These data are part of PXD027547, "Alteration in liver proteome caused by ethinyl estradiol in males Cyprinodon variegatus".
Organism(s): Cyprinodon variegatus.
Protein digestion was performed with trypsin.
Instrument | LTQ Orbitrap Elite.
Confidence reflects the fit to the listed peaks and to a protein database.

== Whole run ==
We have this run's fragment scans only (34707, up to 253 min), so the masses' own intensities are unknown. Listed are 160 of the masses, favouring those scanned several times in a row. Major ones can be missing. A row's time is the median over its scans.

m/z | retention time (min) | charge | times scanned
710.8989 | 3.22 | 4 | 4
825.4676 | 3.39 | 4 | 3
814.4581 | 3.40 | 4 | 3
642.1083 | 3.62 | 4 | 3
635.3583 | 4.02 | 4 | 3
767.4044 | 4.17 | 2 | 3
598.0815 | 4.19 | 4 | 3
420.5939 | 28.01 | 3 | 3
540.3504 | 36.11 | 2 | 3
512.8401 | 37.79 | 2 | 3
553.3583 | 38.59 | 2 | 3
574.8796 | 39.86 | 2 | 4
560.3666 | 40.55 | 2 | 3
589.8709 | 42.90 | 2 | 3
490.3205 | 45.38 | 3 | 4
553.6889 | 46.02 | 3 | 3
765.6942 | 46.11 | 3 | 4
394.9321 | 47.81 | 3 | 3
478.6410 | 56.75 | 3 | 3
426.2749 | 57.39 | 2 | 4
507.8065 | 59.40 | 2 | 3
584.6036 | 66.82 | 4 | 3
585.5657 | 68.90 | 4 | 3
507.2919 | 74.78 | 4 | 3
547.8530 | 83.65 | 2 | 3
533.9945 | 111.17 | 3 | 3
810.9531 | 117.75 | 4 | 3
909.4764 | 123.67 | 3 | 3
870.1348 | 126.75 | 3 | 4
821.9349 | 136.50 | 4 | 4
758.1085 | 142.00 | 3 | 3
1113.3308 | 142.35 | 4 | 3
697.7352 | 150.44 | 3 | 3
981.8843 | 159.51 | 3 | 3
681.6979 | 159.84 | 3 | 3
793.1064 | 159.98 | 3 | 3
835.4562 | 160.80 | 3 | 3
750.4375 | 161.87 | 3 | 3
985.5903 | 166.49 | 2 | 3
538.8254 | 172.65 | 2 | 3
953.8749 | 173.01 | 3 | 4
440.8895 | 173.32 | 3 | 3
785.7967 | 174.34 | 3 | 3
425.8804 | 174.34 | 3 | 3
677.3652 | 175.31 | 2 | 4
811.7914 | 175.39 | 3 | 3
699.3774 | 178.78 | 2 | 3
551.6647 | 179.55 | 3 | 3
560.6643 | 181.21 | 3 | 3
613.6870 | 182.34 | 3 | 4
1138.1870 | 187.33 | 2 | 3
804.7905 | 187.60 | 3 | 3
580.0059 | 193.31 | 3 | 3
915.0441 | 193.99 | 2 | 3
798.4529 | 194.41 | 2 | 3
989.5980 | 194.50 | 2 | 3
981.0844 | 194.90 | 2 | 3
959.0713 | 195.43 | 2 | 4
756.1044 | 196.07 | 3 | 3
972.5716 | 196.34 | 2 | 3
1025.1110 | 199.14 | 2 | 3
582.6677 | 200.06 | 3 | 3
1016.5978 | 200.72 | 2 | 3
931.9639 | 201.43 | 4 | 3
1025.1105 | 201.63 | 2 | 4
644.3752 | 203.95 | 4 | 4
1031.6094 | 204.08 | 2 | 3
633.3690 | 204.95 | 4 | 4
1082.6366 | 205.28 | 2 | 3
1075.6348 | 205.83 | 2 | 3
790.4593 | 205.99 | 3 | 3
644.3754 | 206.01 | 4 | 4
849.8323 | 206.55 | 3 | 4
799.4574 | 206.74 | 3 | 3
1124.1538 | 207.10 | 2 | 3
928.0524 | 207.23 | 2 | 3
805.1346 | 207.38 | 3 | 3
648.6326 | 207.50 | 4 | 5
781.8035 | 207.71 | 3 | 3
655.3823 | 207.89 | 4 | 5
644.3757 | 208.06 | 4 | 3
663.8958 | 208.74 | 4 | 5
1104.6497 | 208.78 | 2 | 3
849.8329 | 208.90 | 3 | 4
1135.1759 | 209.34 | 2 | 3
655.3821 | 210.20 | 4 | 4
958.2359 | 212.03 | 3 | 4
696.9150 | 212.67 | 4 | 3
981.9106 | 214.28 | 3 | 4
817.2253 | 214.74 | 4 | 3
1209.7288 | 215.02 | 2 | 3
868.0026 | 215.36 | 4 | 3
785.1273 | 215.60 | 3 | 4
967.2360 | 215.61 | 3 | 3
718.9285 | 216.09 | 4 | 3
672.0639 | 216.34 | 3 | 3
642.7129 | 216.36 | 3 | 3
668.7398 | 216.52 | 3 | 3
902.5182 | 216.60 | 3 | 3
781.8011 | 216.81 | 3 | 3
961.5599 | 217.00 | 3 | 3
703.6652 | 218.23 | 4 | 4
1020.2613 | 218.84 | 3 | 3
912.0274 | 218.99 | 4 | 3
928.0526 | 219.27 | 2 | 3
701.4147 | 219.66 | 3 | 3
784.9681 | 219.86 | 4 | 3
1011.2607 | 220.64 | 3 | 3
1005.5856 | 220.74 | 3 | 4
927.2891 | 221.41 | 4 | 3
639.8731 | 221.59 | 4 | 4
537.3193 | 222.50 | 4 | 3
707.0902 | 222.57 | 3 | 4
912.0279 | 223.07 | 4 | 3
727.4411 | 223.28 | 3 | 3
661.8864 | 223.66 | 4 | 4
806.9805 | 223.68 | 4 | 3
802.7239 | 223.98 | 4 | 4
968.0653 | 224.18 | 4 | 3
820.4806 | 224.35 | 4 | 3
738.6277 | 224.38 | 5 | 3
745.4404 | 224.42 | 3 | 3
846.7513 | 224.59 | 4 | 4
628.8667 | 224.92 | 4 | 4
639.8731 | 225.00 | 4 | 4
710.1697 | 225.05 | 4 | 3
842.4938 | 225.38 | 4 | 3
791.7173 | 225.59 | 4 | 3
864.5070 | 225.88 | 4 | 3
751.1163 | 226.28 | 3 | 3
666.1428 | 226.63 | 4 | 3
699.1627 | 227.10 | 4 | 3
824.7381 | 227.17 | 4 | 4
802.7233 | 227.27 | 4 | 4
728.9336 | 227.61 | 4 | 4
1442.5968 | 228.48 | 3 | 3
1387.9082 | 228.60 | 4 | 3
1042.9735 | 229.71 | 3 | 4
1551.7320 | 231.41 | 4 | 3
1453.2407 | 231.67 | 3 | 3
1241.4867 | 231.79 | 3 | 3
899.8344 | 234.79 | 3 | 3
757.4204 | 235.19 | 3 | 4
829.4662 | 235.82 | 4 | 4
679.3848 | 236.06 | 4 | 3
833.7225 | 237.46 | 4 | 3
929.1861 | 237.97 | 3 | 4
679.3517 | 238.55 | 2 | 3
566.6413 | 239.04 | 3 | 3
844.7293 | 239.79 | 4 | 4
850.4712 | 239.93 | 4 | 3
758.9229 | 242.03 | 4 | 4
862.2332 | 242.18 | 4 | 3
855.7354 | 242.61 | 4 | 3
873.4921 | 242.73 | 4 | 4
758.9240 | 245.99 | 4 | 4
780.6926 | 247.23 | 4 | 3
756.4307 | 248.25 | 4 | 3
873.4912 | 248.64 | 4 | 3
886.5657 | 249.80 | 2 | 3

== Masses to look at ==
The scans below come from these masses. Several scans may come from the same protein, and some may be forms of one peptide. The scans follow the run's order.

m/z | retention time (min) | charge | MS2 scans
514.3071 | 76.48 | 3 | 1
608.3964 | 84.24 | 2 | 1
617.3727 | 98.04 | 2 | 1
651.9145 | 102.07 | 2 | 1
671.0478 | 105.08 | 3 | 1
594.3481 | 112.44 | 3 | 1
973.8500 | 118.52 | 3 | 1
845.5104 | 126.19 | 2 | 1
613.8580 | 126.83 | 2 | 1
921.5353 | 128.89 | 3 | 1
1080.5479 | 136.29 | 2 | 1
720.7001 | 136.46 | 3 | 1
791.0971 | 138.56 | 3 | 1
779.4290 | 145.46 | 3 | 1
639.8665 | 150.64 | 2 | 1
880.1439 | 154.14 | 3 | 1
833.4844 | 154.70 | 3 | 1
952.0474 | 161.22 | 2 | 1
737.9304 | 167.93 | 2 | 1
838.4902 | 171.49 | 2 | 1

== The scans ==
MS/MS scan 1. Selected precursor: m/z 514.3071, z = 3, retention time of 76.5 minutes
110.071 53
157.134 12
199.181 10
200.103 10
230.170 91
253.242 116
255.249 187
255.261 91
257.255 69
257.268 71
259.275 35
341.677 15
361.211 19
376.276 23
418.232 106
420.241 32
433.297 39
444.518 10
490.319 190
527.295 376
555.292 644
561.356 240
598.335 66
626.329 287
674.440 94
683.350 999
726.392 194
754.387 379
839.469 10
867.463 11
Fragment annotation:
| m/z | ion |
|---|---|
| 376.276 | y1 +K[+229.1629] |
| 433.297 | y2 +G |
| 490.319 | y3 +G |
| 561.356 | y4 +A |
| 674.440 | y5 +I |
| 361.211 | b1 +[+229.1629]-M |
| 418.232 | b2 +G |
| 555.292 | b3 +H |
| 626.329 | b4 +A |
| 683.350 | b5 +G |
| 754.387 | b6 +A |
| 867.463 | b7 +I |
| 527.295 | a3 |
| 598.335 | a4 |
| 726.392 | a6 |
| 200.103 | int(AGA) |
| 110.071 | immonium H |
| 230.170 | tag ion |
Ranking:
1. [+229.1629]-MGHAGAIIAGGK[+229.1629] [high, 99%]

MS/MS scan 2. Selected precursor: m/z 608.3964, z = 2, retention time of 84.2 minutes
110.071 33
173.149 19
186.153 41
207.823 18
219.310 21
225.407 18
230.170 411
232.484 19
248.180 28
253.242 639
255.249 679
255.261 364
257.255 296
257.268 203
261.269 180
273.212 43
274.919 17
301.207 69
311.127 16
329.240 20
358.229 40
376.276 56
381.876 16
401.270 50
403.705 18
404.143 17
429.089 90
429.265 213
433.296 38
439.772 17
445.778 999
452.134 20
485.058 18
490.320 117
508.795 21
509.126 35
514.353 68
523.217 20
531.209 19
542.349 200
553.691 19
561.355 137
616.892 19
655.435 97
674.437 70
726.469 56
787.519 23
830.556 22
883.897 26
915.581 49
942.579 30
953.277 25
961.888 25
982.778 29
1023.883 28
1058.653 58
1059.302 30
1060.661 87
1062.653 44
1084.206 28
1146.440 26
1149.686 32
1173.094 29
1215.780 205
Compared with scan 1, the neutral mass is about 325.12 Da lighter. Shared peaks include scan 1's y1, y2, y3, y4 and y5. Shifted by that mass: scan 1's b4 to 301.207 (b1 here), b5 to 358.229 (b2 here), b6 to 429.265 (b3 here), b7 to 542.349 (b4 here).
Fragment annotation:
| m/z | ion |
|---|---|
| 376.276 | y1 +K[+229.1629] |
| 433.296 | y2 +G |
| 490.320 | y3 +G |
| 561.355 | y4 +A |
| 674.437 | y5 +I |
| 787.519 | y6 +I |
| 915.581 | y8 +GA |
| 301.207 | b1 +[+229.1629]-A |
| 358.229 | b2 +G |
| 429.265 | b3 +A |
| 542.349 | b4 +I |
| 655.435 | b5 +I |
| 726.469 | b6 +A |
| 273.212 | a1 |
| 401.270 | a3 |
| 514.353 | a4 |
| 1215.780 | p |
| 230.170 | tag ion |
Ranking:
1. [+229.1629]-AGAIIAGGK[+229.1629] [high, 99%]

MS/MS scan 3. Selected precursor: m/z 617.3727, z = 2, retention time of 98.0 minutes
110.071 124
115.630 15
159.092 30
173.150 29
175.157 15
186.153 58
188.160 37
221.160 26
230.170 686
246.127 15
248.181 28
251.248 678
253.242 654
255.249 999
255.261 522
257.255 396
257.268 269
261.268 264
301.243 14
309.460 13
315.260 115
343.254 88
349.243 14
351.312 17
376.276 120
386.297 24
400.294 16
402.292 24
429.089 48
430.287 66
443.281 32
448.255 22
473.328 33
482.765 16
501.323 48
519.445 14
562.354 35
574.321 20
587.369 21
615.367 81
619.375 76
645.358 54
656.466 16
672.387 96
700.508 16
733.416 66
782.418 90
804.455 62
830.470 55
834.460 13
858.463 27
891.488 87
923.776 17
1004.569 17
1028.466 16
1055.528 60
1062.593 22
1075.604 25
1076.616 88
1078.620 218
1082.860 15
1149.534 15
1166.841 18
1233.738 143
Fragment annotation:
| m/z | ion |
|---|---|
| 376.276 | y1 +K[+229.1629] |
| 562.354 | y2 +W |
| 619.375 | y3 +G |
| 733.416 | y4 +N |
| 804.455 | y5 +A |
| 891.488 | y6 +S |
| 343.254 | b1 +[+229.1629]-L |
| 430.287 | b2 +S |
| 501.323 | b3 +A |
| 615.367 | b4 +N |
| 672.387 | b5 +G |
| 858.463 | b6 +W |
| 315.260 | a1 |
| 402.292 | a2 |
| 473.328 | a3 |
| 587.369 | a4 |
| 830.470 | a6 |
| 1233.738 | p |
| 159.092 | immonium W |
| 230.170 | tag ion |
Ranking:
1. [+229.1629]-LSANGWK[+229.1629] [fairly high, 90%]

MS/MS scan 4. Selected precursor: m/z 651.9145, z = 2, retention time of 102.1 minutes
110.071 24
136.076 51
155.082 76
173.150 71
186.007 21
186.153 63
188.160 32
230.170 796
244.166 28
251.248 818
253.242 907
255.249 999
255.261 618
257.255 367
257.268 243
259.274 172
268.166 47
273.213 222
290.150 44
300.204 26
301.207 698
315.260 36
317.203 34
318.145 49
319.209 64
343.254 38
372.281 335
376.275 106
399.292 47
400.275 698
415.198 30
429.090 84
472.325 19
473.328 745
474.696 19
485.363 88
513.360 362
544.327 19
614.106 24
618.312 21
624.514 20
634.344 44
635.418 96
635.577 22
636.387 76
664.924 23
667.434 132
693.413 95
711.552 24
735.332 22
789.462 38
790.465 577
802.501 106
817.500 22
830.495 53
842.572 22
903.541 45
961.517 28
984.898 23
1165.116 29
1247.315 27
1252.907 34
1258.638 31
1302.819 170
Fragment annotation:
| m/z | ion |
|---|---|
| 376.275 | y1 +K[+229.1629] |
| 473.328 | y2 +P |
| 636.387 | y3 +Y |
| 693.413 | y4 +G |
| 790.465 | y5 +P |
| 903.541 | y6 +L |
| 301.207 | b1 +[+229.1629]-A |
| 400.275 | b2 +V |
| 513.360 | b3 +L |
| 667.434 | b5 +PG |
| 830.495 | b6 +Y |
| 273.213 | a1 |
| 372.281 | a2 |
| 485.363 | a3 |
| 802.501 | a6 |
| 1302.819 | p |
| 268.166 | int(LPG) |
| 318.145 | int(PGY) |
| 415.198 | int(PGYP) |
| 136.076 | immonium Y |
| 230.170 | tag ion |
Ranking:
1. [+229.1629]-AVLPGYPK[+229.1629] [high, 99%]

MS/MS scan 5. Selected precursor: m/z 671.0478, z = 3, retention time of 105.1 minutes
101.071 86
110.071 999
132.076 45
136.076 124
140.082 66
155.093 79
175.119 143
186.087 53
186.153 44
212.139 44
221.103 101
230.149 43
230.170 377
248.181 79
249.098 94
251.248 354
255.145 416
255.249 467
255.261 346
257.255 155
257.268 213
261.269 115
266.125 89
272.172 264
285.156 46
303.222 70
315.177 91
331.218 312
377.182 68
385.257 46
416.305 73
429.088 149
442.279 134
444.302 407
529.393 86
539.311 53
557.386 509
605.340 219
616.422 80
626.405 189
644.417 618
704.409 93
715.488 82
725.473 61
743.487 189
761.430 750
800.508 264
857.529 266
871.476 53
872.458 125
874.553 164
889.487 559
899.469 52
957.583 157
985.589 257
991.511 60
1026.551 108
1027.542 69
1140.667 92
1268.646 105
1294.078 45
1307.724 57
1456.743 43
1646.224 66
Fragment annotation:
| m/z | ion |
|---|---|
| 175.119 | y1 +R |
| 272.172 | y2 +P |
| 385.257 | y3 +L |
| 442.279 | y4 +G |
| 605.340 | y5 +Y |
| 704.409 | y6 +V |
| 761.430 | y7 +G |
| 889.487 | y8 +Q |
| 1026.551 | y9 +H |
| 1268.646 | y12 +GGQ |
| 331.218 | b1 +[+229.1629]-T |
| 444.302 | b2 +L |
| 557.386 | b3 +I |
| 644.417 | b4 +S |
| 743.487 | b5 +V |
| 800.508 | b6 +G |
| 857.529 | b7 +G |
| 985.589 | b8 +Q |
| 1307.724 | b11 +HQG |
| 255.145 | y2-NH3 |
| 872.458 | y8-NH3 |
| 626.405 | b4-H2O |
| 725.473 | b5-H2O |
| 303.222 | a1 |
| 416.305 | a2 |
| 529.393 | a3 |
| 616.422 | a4 |
| 715.488 | a5 |
| 186.087 | int(GQ) |
| 266.125 | int(QH) |
| 285.156 | int(QGV) |
| 377.182 | int(GVYG) |
| 101.071 | immonium Q |
| 110.071 | immonium H |
| 136.076 | immonium Y |
| 230.170 | tag ion |
Ranking:
1. [+229.1629]-TLISVGGQHQGVYGLPR [high, 99%]

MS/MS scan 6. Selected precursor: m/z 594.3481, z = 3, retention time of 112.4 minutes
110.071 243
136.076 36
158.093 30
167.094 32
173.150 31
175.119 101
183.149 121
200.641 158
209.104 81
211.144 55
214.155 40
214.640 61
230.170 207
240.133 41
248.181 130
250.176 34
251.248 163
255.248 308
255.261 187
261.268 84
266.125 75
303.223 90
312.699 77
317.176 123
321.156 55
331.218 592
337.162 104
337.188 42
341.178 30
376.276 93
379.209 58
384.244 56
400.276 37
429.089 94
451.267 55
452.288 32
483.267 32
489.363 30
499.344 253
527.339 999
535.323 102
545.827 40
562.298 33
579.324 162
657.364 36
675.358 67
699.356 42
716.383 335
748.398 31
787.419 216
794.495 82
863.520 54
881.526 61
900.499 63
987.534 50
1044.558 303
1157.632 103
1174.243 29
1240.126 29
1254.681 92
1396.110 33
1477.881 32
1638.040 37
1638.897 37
Fragment annotation:
| m/z | ion |
|---|---|
| 175.119 | y1 +R |
| 451.267 | y3 +IY |
| 579.324 | y4 +Q |
| 716.383 | y5 +H |
| 787.419 | y6 +A |
| 900.499 | y7 +L |
| 987.534 | y8 +S |
| 1044.558 | y9 +G |
| 1157.632 | y10 +L |
| 1254.681 | y11 +P |
| 331.218 | b1 +[+229.1629]-T |
| 527.339 | b3 +PV |
| 794.495 | b6 +PLG |
| 881.526 | b7 +S |
| 158.093 | y1-NH3 |
| 321.156 | y2-NH3 |
| 562.298 | y4-NH3 |
| 699.356 | y5-NH3 |
| 863.520 | b7-H2O |
| 303.223 | a1 |
| 400.276 | a2 |
| 499.344 | a3 |
| 183.149 | int(PL-CO) |
| 209.104 | int(AH) |
| 211.144 | int(PL) |
| 266.125 | int(HQ) |
| 337.162 | int(AHQ) |
| 379.209 | int(HQI) |
| 110.071 | immonium H |
| 136.076 | immonium Y |
| 230.170 | tag ion |
Ranking:
1. [+229.1629]-TPVPLGSLAHQIYR [high, 99%]

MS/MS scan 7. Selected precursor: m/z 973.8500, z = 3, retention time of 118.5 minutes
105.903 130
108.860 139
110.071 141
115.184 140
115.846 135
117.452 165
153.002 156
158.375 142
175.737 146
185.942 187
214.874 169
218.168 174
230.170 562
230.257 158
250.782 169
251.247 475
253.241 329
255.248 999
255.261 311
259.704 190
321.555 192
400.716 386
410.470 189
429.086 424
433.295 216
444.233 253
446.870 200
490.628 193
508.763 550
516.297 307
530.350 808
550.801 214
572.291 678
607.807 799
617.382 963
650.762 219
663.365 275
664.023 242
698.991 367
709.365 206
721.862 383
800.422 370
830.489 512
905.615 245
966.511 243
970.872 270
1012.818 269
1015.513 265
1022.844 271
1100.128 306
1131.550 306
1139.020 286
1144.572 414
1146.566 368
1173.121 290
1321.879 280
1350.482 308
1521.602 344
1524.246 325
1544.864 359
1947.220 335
Fragment annotation:
| m/z | ion |
|---|---|
| 433.295 | y2 +GK[+229.1629] |
| 530.350 | y3 +P |
| 617.382 | y4 +S |
| 830.489 | y7 +GGV |
| 516.297 | b3 +[+229.1629]-QGT |
| 663.365 | b4 +F |
| 800.422 | b5 +H |
| 400.716 | b5++ |
| 444.233 | b6++ +S |
| 1015.513 | b7 +Q |
| 572.291 | b8++ +Q |
| 607.807 | b9++ +A |
| 721.862 | b11++ +LD |
| 110.071 | immonium H |
| 230.170 | tag ion |
Ranking:
1. [+229.1629]-QGTFHSQQALDYGSQLVGGVSPGK[+229.1629] [high, 99%]

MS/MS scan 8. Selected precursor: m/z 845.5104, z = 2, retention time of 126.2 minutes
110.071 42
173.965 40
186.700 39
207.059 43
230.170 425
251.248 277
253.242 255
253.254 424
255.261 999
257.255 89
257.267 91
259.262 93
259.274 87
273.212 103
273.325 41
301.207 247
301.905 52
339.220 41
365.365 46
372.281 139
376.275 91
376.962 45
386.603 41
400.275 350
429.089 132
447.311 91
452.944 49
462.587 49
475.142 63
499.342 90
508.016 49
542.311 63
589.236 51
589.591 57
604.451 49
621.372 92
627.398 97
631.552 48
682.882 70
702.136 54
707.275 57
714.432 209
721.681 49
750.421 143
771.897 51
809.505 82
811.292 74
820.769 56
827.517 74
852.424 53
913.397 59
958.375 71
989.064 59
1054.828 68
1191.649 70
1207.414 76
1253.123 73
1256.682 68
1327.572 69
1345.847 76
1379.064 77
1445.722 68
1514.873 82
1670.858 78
Fragment annotation:
| m/z | ion |
|---|---|
| 376.275 | y1 +K[+229.1629] |
| 447.311 | y2 +A |
| 621.372 | y4 +SS |
| 750.421 | y5 +E |
| 301.207 | b1 +[+229.1629]-A |
| 400.275 | b2 +V |
| 499.342 | b3 +V |
| 627.398 | b4 +Q |
| 714.432 | b5 +S |
| 827.517 | b6 +L |
| 809.505 | b6-H2O |
| 273.212 | a1 |
| 372.281 | a2 |
| 230.170 | tag ion |
Ranking:
1. [+229.1629]-AVVQSLIESSAK[+229.1629] [high, 99%]

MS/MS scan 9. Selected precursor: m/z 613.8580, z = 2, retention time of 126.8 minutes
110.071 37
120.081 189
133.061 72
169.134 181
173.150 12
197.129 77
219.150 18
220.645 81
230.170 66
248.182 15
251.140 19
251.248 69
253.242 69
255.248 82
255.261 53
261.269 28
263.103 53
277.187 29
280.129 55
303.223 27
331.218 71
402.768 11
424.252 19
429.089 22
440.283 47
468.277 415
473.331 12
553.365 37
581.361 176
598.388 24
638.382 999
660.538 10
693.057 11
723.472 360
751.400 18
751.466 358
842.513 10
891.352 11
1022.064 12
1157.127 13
Fragment annotation:
| m/z | ion |
|---|---|
| 133.061 | y1 +N |
| 280.129 | y2 +F |
| 331.218 | b1 +[+229.1629]-T |
| 468.277 | b2 +H |
| 581.361 | b3 +L |
| 638.382 | b4 +G |
| 751.466 | b5 +L |
| 263.103 | y2-NH3 |
| 303.223 | a1 |
| 440.283 | a2 |
| 553.365 | a3 |
| 723.472 | a5 |
| 169.134 | int(PV-CO) |
| 197.129 | int(PV) |
| 110.071 | immonium H |
| 120.081 | immonium F |
| 230.170 | tag ion |
Ranking:
1. [+229.1629]-THLGLPVFN [high, 99%]

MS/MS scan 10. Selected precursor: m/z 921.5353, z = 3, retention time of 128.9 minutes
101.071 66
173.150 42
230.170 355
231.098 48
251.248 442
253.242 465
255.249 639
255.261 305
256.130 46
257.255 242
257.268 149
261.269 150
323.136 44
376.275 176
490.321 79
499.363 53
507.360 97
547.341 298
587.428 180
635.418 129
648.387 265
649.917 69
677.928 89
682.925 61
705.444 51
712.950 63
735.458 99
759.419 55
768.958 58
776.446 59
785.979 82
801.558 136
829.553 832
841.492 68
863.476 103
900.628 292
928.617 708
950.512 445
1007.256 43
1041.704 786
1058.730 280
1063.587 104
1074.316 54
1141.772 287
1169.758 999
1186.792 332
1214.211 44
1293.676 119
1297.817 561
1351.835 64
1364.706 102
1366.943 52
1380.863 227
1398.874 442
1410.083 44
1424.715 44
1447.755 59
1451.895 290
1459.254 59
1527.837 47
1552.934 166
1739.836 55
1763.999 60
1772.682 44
Fragment annotation:
| m/z | ion |
|---|---|
| 376.275 | y1 +K[+229.1629] |
| 490.321 | y2 +N |
| 547.341 | y3 +G |
| 648.387 | y4 +T |
| 776.446 | y5 +Q |
| 863.476 | y6 +S |
| 950.512 | y7 +S |
| 1063.587 | y8 +I |
| 1293.676 | y10 +TE |
| 1364.706 | y11 +A |
| 587.428 | b1 +[+229.1629]-K[+229.1629] |
| 829.553 | b3 +LE |
| 928.617 | b4 +V |
| 1041.704 | b5 +L |
| 1169.758 | b6 +Q |
| 1297.817 | b7 +Q |
| 1398.874 | b8 +T |
| 735.458 | b9++ +A |
| 785.979 | b10++ +T |
| 759.419 | y5-NH3 |
| 1447.755 | y12-H2O |
| 1380.863 | b8-H2O |
| 1451.895 | b9-H2O |
| 1552.934 | b10-H2O |
| 841.492 | b11-H2O++ |
| 801.558 | a3 |
| 900.628 | a4 |
| 1141.772 | a6 |
| 231.098 | int(TE) |
| 101.071 | immonium Q |
| 230.170 | tag ion |
Ranking:
1. [+229.1629]-K[+229.1629]LEVLQQTATEISSQTGNK[+229.1629] [high, 99%]

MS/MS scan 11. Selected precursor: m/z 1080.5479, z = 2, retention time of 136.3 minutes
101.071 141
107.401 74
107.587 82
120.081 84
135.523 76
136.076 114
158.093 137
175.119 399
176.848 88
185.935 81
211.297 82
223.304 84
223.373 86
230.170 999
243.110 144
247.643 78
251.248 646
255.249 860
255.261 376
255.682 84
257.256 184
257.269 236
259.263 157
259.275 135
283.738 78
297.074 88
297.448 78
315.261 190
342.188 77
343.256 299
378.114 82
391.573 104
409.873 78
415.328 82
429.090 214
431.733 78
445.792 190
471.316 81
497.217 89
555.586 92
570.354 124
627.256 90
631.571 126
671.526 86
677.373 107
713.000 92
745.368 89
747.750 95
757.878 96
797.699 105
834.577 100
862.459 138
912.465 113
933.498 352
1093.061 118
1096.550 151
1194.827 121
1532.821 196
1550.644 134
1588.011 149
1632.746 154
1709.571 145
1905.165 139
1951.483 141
Fragment annotation:
| m/z | ion |
|---|---|
| 175.119 | y1 +R |
| 677.373 | y6 |
| 1096.550 | y10 |
| 1632.746 | y15 |
| 343.256 | b1 +[+229.1629]-L |
| 471.316 | b2 +Q |
| 862.459 | b6 |
| 933.498 | b7 +A |
| 158.093 | y1-NH3 |
| 315.261 | a1 |
| 243.110 | int(QGG) |
| 101.071 | immonium Q |
| 120.081 | immonium F |
| 136.076 | immonium Y |
| 230.170 | tag ion |
Ranking:
1. [+229.1629]-LQGGYNAMGFSQGGQFLR [fairly high, 90%]

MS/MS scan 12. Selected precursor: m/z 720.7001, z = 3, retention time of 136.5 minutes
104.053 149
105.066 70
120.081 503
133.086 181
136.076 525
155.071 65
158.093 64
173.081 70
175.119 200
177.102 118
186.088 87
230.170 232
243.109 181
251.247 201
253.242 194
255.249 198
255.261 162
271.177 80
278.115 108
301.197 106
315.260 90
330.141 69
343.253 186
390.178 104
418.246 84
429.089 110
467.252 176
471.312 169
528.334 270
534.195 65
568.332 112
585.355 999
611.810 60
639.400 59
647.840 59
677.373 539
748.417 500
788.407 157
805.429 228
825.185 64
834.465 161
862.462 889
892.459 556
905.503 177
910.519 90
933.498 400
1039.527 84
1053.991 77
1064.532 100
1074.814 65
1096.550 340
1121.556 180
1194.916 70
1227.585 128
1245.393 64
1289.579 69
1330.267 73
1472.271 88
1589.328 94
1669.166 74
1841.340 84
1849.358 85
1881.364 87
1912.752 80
Same neutral mass as scan 11, in a different charge state and at about the same time. Recurring here: scan 11's b1, b2, b6, b7, y1, y6 and y10.
Fragment annotation:
| m/z | ion |
|---|---|
| 175.119 | y1 +R |
| 677.373 | y6 |
| 805.429 | y7 +Q |
| 892.459 | y8 +S |
| 1039.527 | y9 +F |
| 1096.550 | y10 +G |
| 1227.585 | y11 +M |
| 343.253 | b1 +[+229.1629]-L |
| 471.312 | b2 +Q |
| 528.334 | b3 +G |
| 585.355 | b4 +G |
| 748.417 | b5 +Y |
| 862.462 | b6 +N |
| 933.498 | b7 +A |
| 1064.532 | b8 +M |
| 1121.556 | b9 +G |
| 158.093 | y1-NH3 |
| 271.177 | y2-NH3 |
| 418.246 | y3-NH3 |
| 788.407 | y7-NH3 |
| 568.332 | b4-NH3 |
| 315.260 | a1 |
| 834.465 | a6 |
| 905.503 | a7 |
| 186.088 | int(QG) |
| 243.109 | int(QGG) |
| 278.115 | int(YN) |
| 330.141 | int(SQGG) |
| 390.178 | int(GGQF) |
| 104.053 | immonium M |
| 120.081 | immonium F |
| 136.076 | immonium Y |
| 230.170 | tag ion |
Ranking:
1. [+229.1629]-LQGGYNAMGFSQGGQFLR [high, 99%]

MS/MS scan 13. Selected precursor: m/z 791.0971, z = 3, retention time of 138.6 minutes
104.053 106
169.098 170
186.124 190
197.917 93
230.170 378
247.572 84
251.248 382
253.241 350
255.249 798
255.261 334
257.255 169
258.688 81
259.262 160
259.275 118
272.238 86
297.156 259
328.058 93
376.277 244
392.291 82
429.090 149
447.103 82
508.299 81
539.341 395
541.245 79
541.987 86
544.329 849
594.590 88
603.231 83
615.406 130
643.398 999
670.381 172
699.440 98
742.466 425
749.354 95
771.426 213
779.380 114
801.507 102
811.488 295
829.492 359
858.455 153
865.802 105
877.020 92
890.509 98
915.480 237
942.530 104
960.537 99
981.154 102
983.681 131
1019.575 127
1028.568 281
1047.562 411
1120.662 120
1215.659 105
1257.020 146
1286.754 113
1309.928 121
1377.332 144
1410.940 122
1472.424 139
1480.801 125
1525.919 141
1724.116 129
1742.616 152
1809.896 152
Fragment annotation:
| m/z | ion |
|---|---|
| 376.277 | y1 +K[+229.1629] |
| 539.341 | y2 +Y |
| 670.381 | y3 +M |
| 771.426 | y4 +T |
| 858.455 | y5 +S |
| 915.480 | y6 +G |
| 1028.568 | y7 +L |
| 544.329 | b4 |
| 643.398 | b5 +V |
| 742.466 | b6 +V |
| 829.492 | b7 +S |
| 960.537 | b8 +M |
| 1047.562 | b9 +S |
| 1215.659 | b11 +PA |
| 811.488 | b7-H2O |
| 942.530 | b8-H2O |
| 615.406 | a5 |
| 801.507 | a7 |
| 1019.575 | a9 |
| 169.098 | int(PA) |
| 297.156 | int(PAQ) |
| 104.053 | immonium M |
| 230.170 | tag ion |
Ranking:
1. [+229.1629]-SAGVVVSMSPAQLGSTMYK[+229.1629] [high, 99%]

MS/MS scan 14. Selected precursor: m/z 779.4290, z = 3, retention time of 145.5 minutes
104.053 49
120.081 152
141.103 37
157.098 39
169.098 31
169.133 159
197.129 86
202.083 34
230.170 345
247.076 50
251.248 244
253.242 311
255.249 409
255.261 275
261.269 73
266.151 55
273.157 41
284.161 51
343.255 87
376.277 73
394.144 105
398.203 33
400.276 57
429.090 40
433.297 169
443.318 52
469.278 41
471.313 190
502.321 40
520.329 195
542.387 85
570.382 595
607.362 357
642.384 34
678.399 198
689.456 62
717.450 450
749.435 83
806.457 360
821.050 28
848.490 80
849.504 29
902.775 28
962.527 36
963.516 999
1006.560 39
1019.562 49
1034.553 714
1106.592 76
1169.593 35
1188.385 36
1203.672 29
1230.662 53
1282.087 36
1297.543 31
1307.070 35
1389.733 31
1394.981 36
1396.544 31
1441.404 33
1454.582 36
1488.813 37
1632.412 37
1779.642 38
Fragment annotation:
| m/z | ion |
|---|---|
| 376.277 | y1 +K[+229.1629] |
| 433.297 | y2 +G |
| 520.329 | y3 +S |
| 607.362 | y4 +S |
| 678.399 | y5 +A |
| 749.435 | y6 +A |
| 806.457 | y7 +G |
| 1019.562 | y10 +GGV |
| 1106.592 | y11 +S |
| 343.255 | b1 +[+229.1629]-L |
| 400.276 | b2 +G |
| 471.313 | b3 +A |
| 570.382 | b4 +V |
| 717.450 | b5 +F |
| 848.490 | b6 +M |
| 963.516 | b7 +D |
| 1034.553 | b8 +A |
| 502.321 | y3-H2O |
| 443.318 | a3 |
| 542.387 | a4 |
| 689.456 | a5 |
| 1006.560 | a8 |
| 141.103 | int(AP-CO) |
| 157.098 | int(GV) |
| 169.098 | int(AP) |
| 169.133 | int(PV-CO) |
| 197.129 | int(PV) |
| 202.083 | int(SGG) |
| 247.076 | int(MD) |
| 266.151 | int(PVS-H2O) |
| 284.161 | int(PVS) |
| 394.144 | int(FMD) |
| 398.203 | int(PVSGG) |
| 104.053 | immonium M |
| 120.081 | immonium F |
| 230.170 | tag ion |
Ranking:
1. [+229.1629]-LGAVFMDAPVSGGVGAASSGK[+229.1629] [high, 99%]

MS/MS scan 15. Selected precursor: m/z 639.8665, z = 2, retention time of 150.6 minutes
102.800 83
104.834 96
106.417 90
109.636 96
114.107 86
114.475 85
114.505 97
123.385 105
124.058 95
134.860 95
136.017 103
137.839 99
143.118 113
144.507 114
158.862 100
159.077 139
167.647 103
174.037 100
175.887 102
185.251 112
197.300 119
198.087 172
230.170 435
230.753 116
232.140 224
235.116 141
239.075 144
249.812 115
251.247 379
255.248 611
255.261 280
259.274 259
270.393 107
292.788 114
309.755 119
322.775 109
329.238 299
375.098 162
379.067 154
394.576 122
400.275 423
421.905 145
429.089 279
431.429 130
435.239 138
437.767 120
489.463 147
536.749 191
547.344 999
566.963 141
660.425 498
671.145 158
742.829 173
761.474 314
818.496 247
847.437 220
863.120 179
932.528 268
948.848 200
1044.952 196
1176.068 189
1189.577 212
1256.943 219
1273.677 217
Fragment annotation:
| m/z | ion |
|---|---|
| 329.238 | b1 +[+229.1629]-V |
| 400.275 | b2 +A |
| 547.344 | b3 +F |
| 660.425 | b4 +I |
| 761.474 | b5 +T |
| 818.496 | b6 +G |
| 230.170 | tag ion |
Ranking:
1. [+229.1629]-VAFITGGGTGLG [high, 99%]

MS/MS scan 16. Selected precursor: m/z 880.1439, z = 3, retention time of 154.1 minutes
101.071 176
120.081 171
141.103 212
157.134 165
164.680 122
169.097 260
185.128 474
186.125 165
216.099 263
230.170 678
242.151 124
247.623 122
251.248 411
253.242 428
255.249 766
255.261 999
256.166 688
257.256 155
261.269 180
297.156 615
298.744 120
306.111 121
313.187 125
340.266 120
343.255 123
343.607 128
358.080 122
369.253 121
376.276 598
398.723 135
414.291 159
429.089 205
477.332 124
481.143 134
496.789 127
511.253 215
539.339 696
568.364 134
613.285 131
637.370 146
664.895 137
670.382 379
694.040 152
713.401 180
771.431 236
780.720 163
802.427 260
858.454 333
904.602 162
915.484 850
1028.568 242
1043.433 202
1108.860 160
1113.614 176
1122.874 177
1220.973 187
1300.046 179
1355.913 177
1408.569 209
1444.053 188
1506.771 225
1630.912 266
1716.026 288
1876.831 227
Against scan 13, this peptide measures about 267.14 Da heavier. The peaks in common include that scan's y1, y2, y3, y4, y5, y6 and y7.
Fragment annotation:
| m/z | ion |
|---|---|
| 376.276 | y1 +K[+229.1629] |
| 539.339 | y2 +Y |
| 670.382 | y3 +M |
| 771.431 | y4 +T |
| 858.454 | y5 +S |
| 915.484 | y6 +G |
| 1028.568 | y7 +L |
| 185.128 | b2 +IA |
| 256.166 | b3 +A |
| 369.253 | b4 +L |
| 637.370 | b7-H2O |
| 157.134 | a2 |
| 216.099 | int(SAG) |
| 297.156 | int(PAQ) |
| 306.111 | int(SMS) |
| 313.187 | int(ALQ) |
| 101.071 | immonium Q |
| 230.170 | tag ion |
Ranking:
1. IAALQSAGVVVSMSPAQLGSTMYK[+229.1629] [fairly high, 90%]

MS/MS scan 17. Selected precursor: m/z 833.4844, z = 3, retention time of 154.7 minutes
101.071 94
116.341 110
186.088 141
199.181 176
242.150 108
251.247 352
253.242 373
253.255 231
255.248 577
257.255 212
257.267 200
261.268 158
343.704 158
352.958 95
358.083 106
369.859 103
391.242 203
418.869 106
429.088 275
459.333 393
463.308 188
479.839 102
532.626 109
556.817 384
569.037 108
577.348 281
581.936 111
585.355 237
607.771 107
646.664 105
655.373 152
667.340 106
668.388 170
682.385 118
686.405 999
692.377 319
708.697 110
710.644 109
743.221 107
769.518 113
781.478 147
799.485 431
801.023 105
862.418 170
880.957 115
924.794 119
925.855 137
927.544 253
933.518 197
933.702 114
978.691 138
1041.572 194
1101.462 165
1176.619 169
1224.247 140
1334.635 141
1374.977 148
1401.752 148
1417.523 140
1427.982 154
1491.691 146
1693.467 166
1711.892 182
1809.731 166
Fragment annotation:
| m/z | ion |
|---|---|
| 463.308 | y2 +SK[+229.1629] |
| 577.348 | y3 +N |
| 692.377 | y4 +D |
| 933.518 | y6 +QI |
| 585.355 | b4 |
| 686.405 | b5 +T |
| 799.485 | b6 +I |
| 927.544 | b7 +Q |
| 668.388 | b5-H2O |
| 781.478 | b6-H2O |
| 101.071 | immonium Q |
Ranking:
1. [+229.1629]-INGATIQNANILLQIDNSK[+229.1629] [high, 99%]

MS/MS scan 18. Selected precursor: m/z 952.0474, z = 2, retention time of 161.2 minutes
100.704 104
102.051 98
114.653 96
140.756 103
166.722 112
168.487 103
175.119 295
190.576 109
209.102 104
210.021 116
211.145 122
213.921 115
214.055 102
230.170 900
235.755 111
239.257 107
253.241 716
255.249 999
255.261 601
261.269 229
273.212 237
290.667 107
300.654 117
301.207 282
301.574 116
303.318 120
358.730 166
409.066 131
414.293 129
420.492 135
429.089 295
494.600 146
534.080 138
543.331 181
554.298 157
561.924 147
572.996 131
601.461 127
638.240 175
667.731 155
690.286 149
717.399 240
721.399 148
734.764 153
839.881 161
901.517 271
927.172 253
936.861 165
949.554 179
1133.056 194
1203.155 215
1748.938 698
Fragment annotation:
| m/z | ion |
|---|---|
| 175.119 | y1 +R |
| 301.207 | b1 +[+229.1629]-A |
| 414.293 | b2 +L |
| 543.331 | b3 +E |
| 717.399 | b5 +SS |
| 901.517 | b7 +IA |
| 273.212 | a1 |
| 230.170 | tag ion |
Ranking:
1. [+229.1629]-ALESSIAPIVVFASNR [medium, 75%]

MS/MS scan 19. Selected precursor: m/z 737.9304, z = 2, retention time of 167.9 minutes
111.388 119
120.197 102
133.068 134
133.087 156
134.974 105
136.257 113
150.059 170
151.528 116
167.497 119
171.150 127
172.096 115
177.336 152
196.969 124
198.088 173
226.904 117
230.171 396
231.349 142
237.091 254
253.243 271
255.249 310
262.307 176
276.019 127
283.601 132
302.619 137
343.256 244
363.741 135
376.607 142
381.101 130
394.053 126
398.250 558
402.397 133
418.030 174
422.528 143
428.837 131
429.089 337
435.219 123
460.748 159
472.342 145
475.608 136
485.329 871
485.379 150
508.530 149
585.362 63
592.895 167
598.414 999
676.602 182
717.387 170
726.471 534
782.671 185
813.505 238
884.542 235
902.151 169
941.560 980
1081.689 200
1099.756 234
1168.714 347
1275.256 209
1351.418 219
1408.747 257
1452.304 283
Fragment annotation:
| m/z | ion |
|---|---|
| 150.059 | y1 +M |
| 237.091 | y2 +S |
| 343.256 | b1 +[+229.1629]-I |
| 485.329 | b3 +AA |
| 598.414 | b4 +L |
| 726.471 | b5 +Q |
| 813.505 | b6 +S |
| 884.542 | b7 +A |
| 941.560 | b8 +G |
| 230.171 | tag ion |
Ranking:
1. [+229.1629]-IAALQSAGVVVSM [high, 99%]

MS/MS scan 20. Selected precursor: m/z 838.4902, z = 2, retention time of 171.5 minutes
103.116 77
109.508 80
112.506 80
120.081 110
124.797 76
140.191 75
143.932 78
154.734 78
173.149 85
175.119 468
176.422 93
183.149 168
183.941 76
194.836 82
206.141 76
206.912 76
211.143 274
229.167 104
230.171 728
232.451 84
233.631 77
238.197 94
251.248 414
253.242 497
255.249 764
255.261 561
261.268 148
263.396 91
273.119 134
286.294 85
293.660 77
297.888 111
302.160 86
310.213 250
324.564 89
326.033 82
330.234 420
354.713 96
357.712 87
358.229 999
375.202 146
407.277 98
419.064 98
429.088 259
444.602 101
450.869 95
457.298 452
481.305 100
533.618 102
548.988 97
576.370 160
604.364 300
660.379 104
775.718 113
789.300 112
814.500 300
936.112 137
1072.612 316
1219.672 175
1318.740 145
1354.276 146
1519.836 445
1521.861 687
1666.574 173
Fragment annotation:
| m/z | ion |
|---|---|
| 175.119 | y1 +R |
| 1072.612 | y9 |
| 1219.672 | y10 +F |
| 1318.740 | y11 +V |
| 358.229 | b1 +[+229.1629]-Q |
| 457.298 | b2 +V |
| 604.364 | b3 +F |
| 814.500 | b5 +PL |
| 273.119 | y2-NH3 |
| 330.234 | a1 |
| 576.370 | a3 |
| 310.213 | int(PLV) |
| 375.202 | int(VQF) |
| 120.081 | immonium F |
| 230.171 | tag ion |
Ranking:
1. [+229.1629]-QVFPLVVQFVDR [medium, 70%]

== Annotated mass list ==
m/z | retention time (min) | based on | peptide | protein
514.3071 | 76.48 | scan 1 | [+229.1629]-MGHAGAIIAGGK[+229.1629] | SUCLG1
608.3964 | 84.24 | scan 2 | [+229.1629]-AGAIIAGGK[+229.1629] | SUCLG1
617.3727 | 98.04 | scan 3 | [+229.1629]-LSANGWK[+229.1629] | 2,4-dienoyl-CoA reductase [(3E)-enoyl-CoA-producing], mitochondrial (A0A3Q2GQQ0)
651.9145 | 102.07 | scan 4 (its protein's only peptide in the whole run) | [+229.1629]-AVLPGYPK[+229.1629] | Vitronectin a (A0A3Q2DZN3) (rests on one peptide)
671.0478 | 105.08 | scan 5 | [+229.1629]-TLISVGGQHQGVYGLPR | Palmitoyl-protein thioesterase 1 (A0A3Q2EBQ6)
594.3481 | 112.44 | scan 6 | [+229.1629]-TPVPLGSLAHQIYR | 3-hydroxyisobutyrate dehydrogenase (A0A3Q2E582)
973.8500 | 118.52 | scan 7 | [+229.1629]-QGTFHSQQALDYGSQLVGGVSPGK[+229.1629] | SUCLG1
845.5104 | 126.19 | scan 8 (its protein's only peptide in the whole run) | [+229.1629]-AVVQSLIESSAK[+229.1629] | 15-hydroxyprostaglandin dehydrogenase [NAD(+)] (A0A3Q2CIT9) (rests on one peptide)
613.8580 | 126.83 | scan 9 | [+229.1629]-THLGLPVFN | SUCLG1
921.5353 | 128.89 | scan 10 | [+229.1629]-K[+229.1629]LEVLQQTATEISSQTGNK[+229.1629] | 2,4-dienoyl-CoA reductase [(3E)-enoyl-CoA-producing], mitochondrial (A0A3Q2GQQ0)
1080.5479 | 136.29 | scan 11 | [+229.1629]-LQGGYNAMGFSQGGQFLR | Palmitoyl-protein thioesterase 1 (A0A3Q2EBQ6)
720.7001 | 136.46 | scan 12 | [+229.1629]-LQGGYNAMGFSQGGQFLR | Palmitoyl-protein thioesterase 1 (A0A3Q2EBQ6)
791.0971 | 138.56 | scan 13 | [+229.1629]-SAGVVVSMSPAQLGSTMYK[+229.1629] | SUCLG1
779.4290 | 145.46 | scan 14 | [+229.1629]-LGAVFMDAPVSGGVGAASSGK[+229.1629] | 3-hydroxyisobutyrate dehydrogenase (A0A3Q2E582)
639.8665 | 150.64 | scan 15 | [+229.1629]-VAFITGGGTGLG | 2,4-dienoyl-CoA reductase [(3E)-enoyl-CoA-producing], mitochondrial (A0A3Q2GQQ0)
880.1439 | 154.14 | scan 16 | IAALQSAGVVVSMSPAQLGSTMYK[+229.1629] | SUCLG1
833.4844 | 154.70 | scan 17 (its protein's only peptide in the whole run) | [+229.1629]-INGATIQNANILLQIDNSK[+229.1629] | Si:ch211-156l18.7 (A0A3Q2G216) (rests on one peptide)
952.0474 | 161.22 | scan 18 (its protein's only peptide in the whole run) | [+229.1629]-ALESSIAPIVVFASNR (uncertain) | RuvB-like helicase (A0A3Q2DUJ4), if the peptide is right (rests on one peptide)
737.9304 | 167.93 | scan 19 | [+229.1629]-IAALQSAGVVVSM | SUCLG1
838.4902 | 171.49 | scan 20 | [+229.1629]-QVFPLVVQFVDR (uncertain) | unspecific monooxygenase (A0A3Q2CTM9), if the peptide is right

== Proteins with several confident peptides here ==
- Scans 1, 2, 7, 9, 13, 16 and 19: 7 peptides of Succinate--CoA ligase [ADP/GDP-forming] subunit alpha, mitochondrial (SUCLG1, A0A3Q2CYA6). These scans cover residues 45-68, 72-80, 275-286 and 293-316 of its 324 residues.
- Scans 3, 10 and 15: 3 peptides of 2,4-dienoyl-CoA reductase [(3E)-enoyl-CoA-producing], mitochondrial (A0A3Q2GQQ0). These scans cover residues 75-86, 106-124 and 170-176 of its 349 residues.
- Scans 5, 11 and 12: 2 peptides of Palmitoyl-protein thioesterase 1 (A0A3Q2EBQ6). These scans cover residues 102-119 and 132-148 of its 303 residues.
- Scans 6 and 14: 2 peptides of 3-hydroxyisobutyrate dehydrogenase (A0A3Q2E582). These scans cover residues 143-163 and 291-304 of its 329 residues.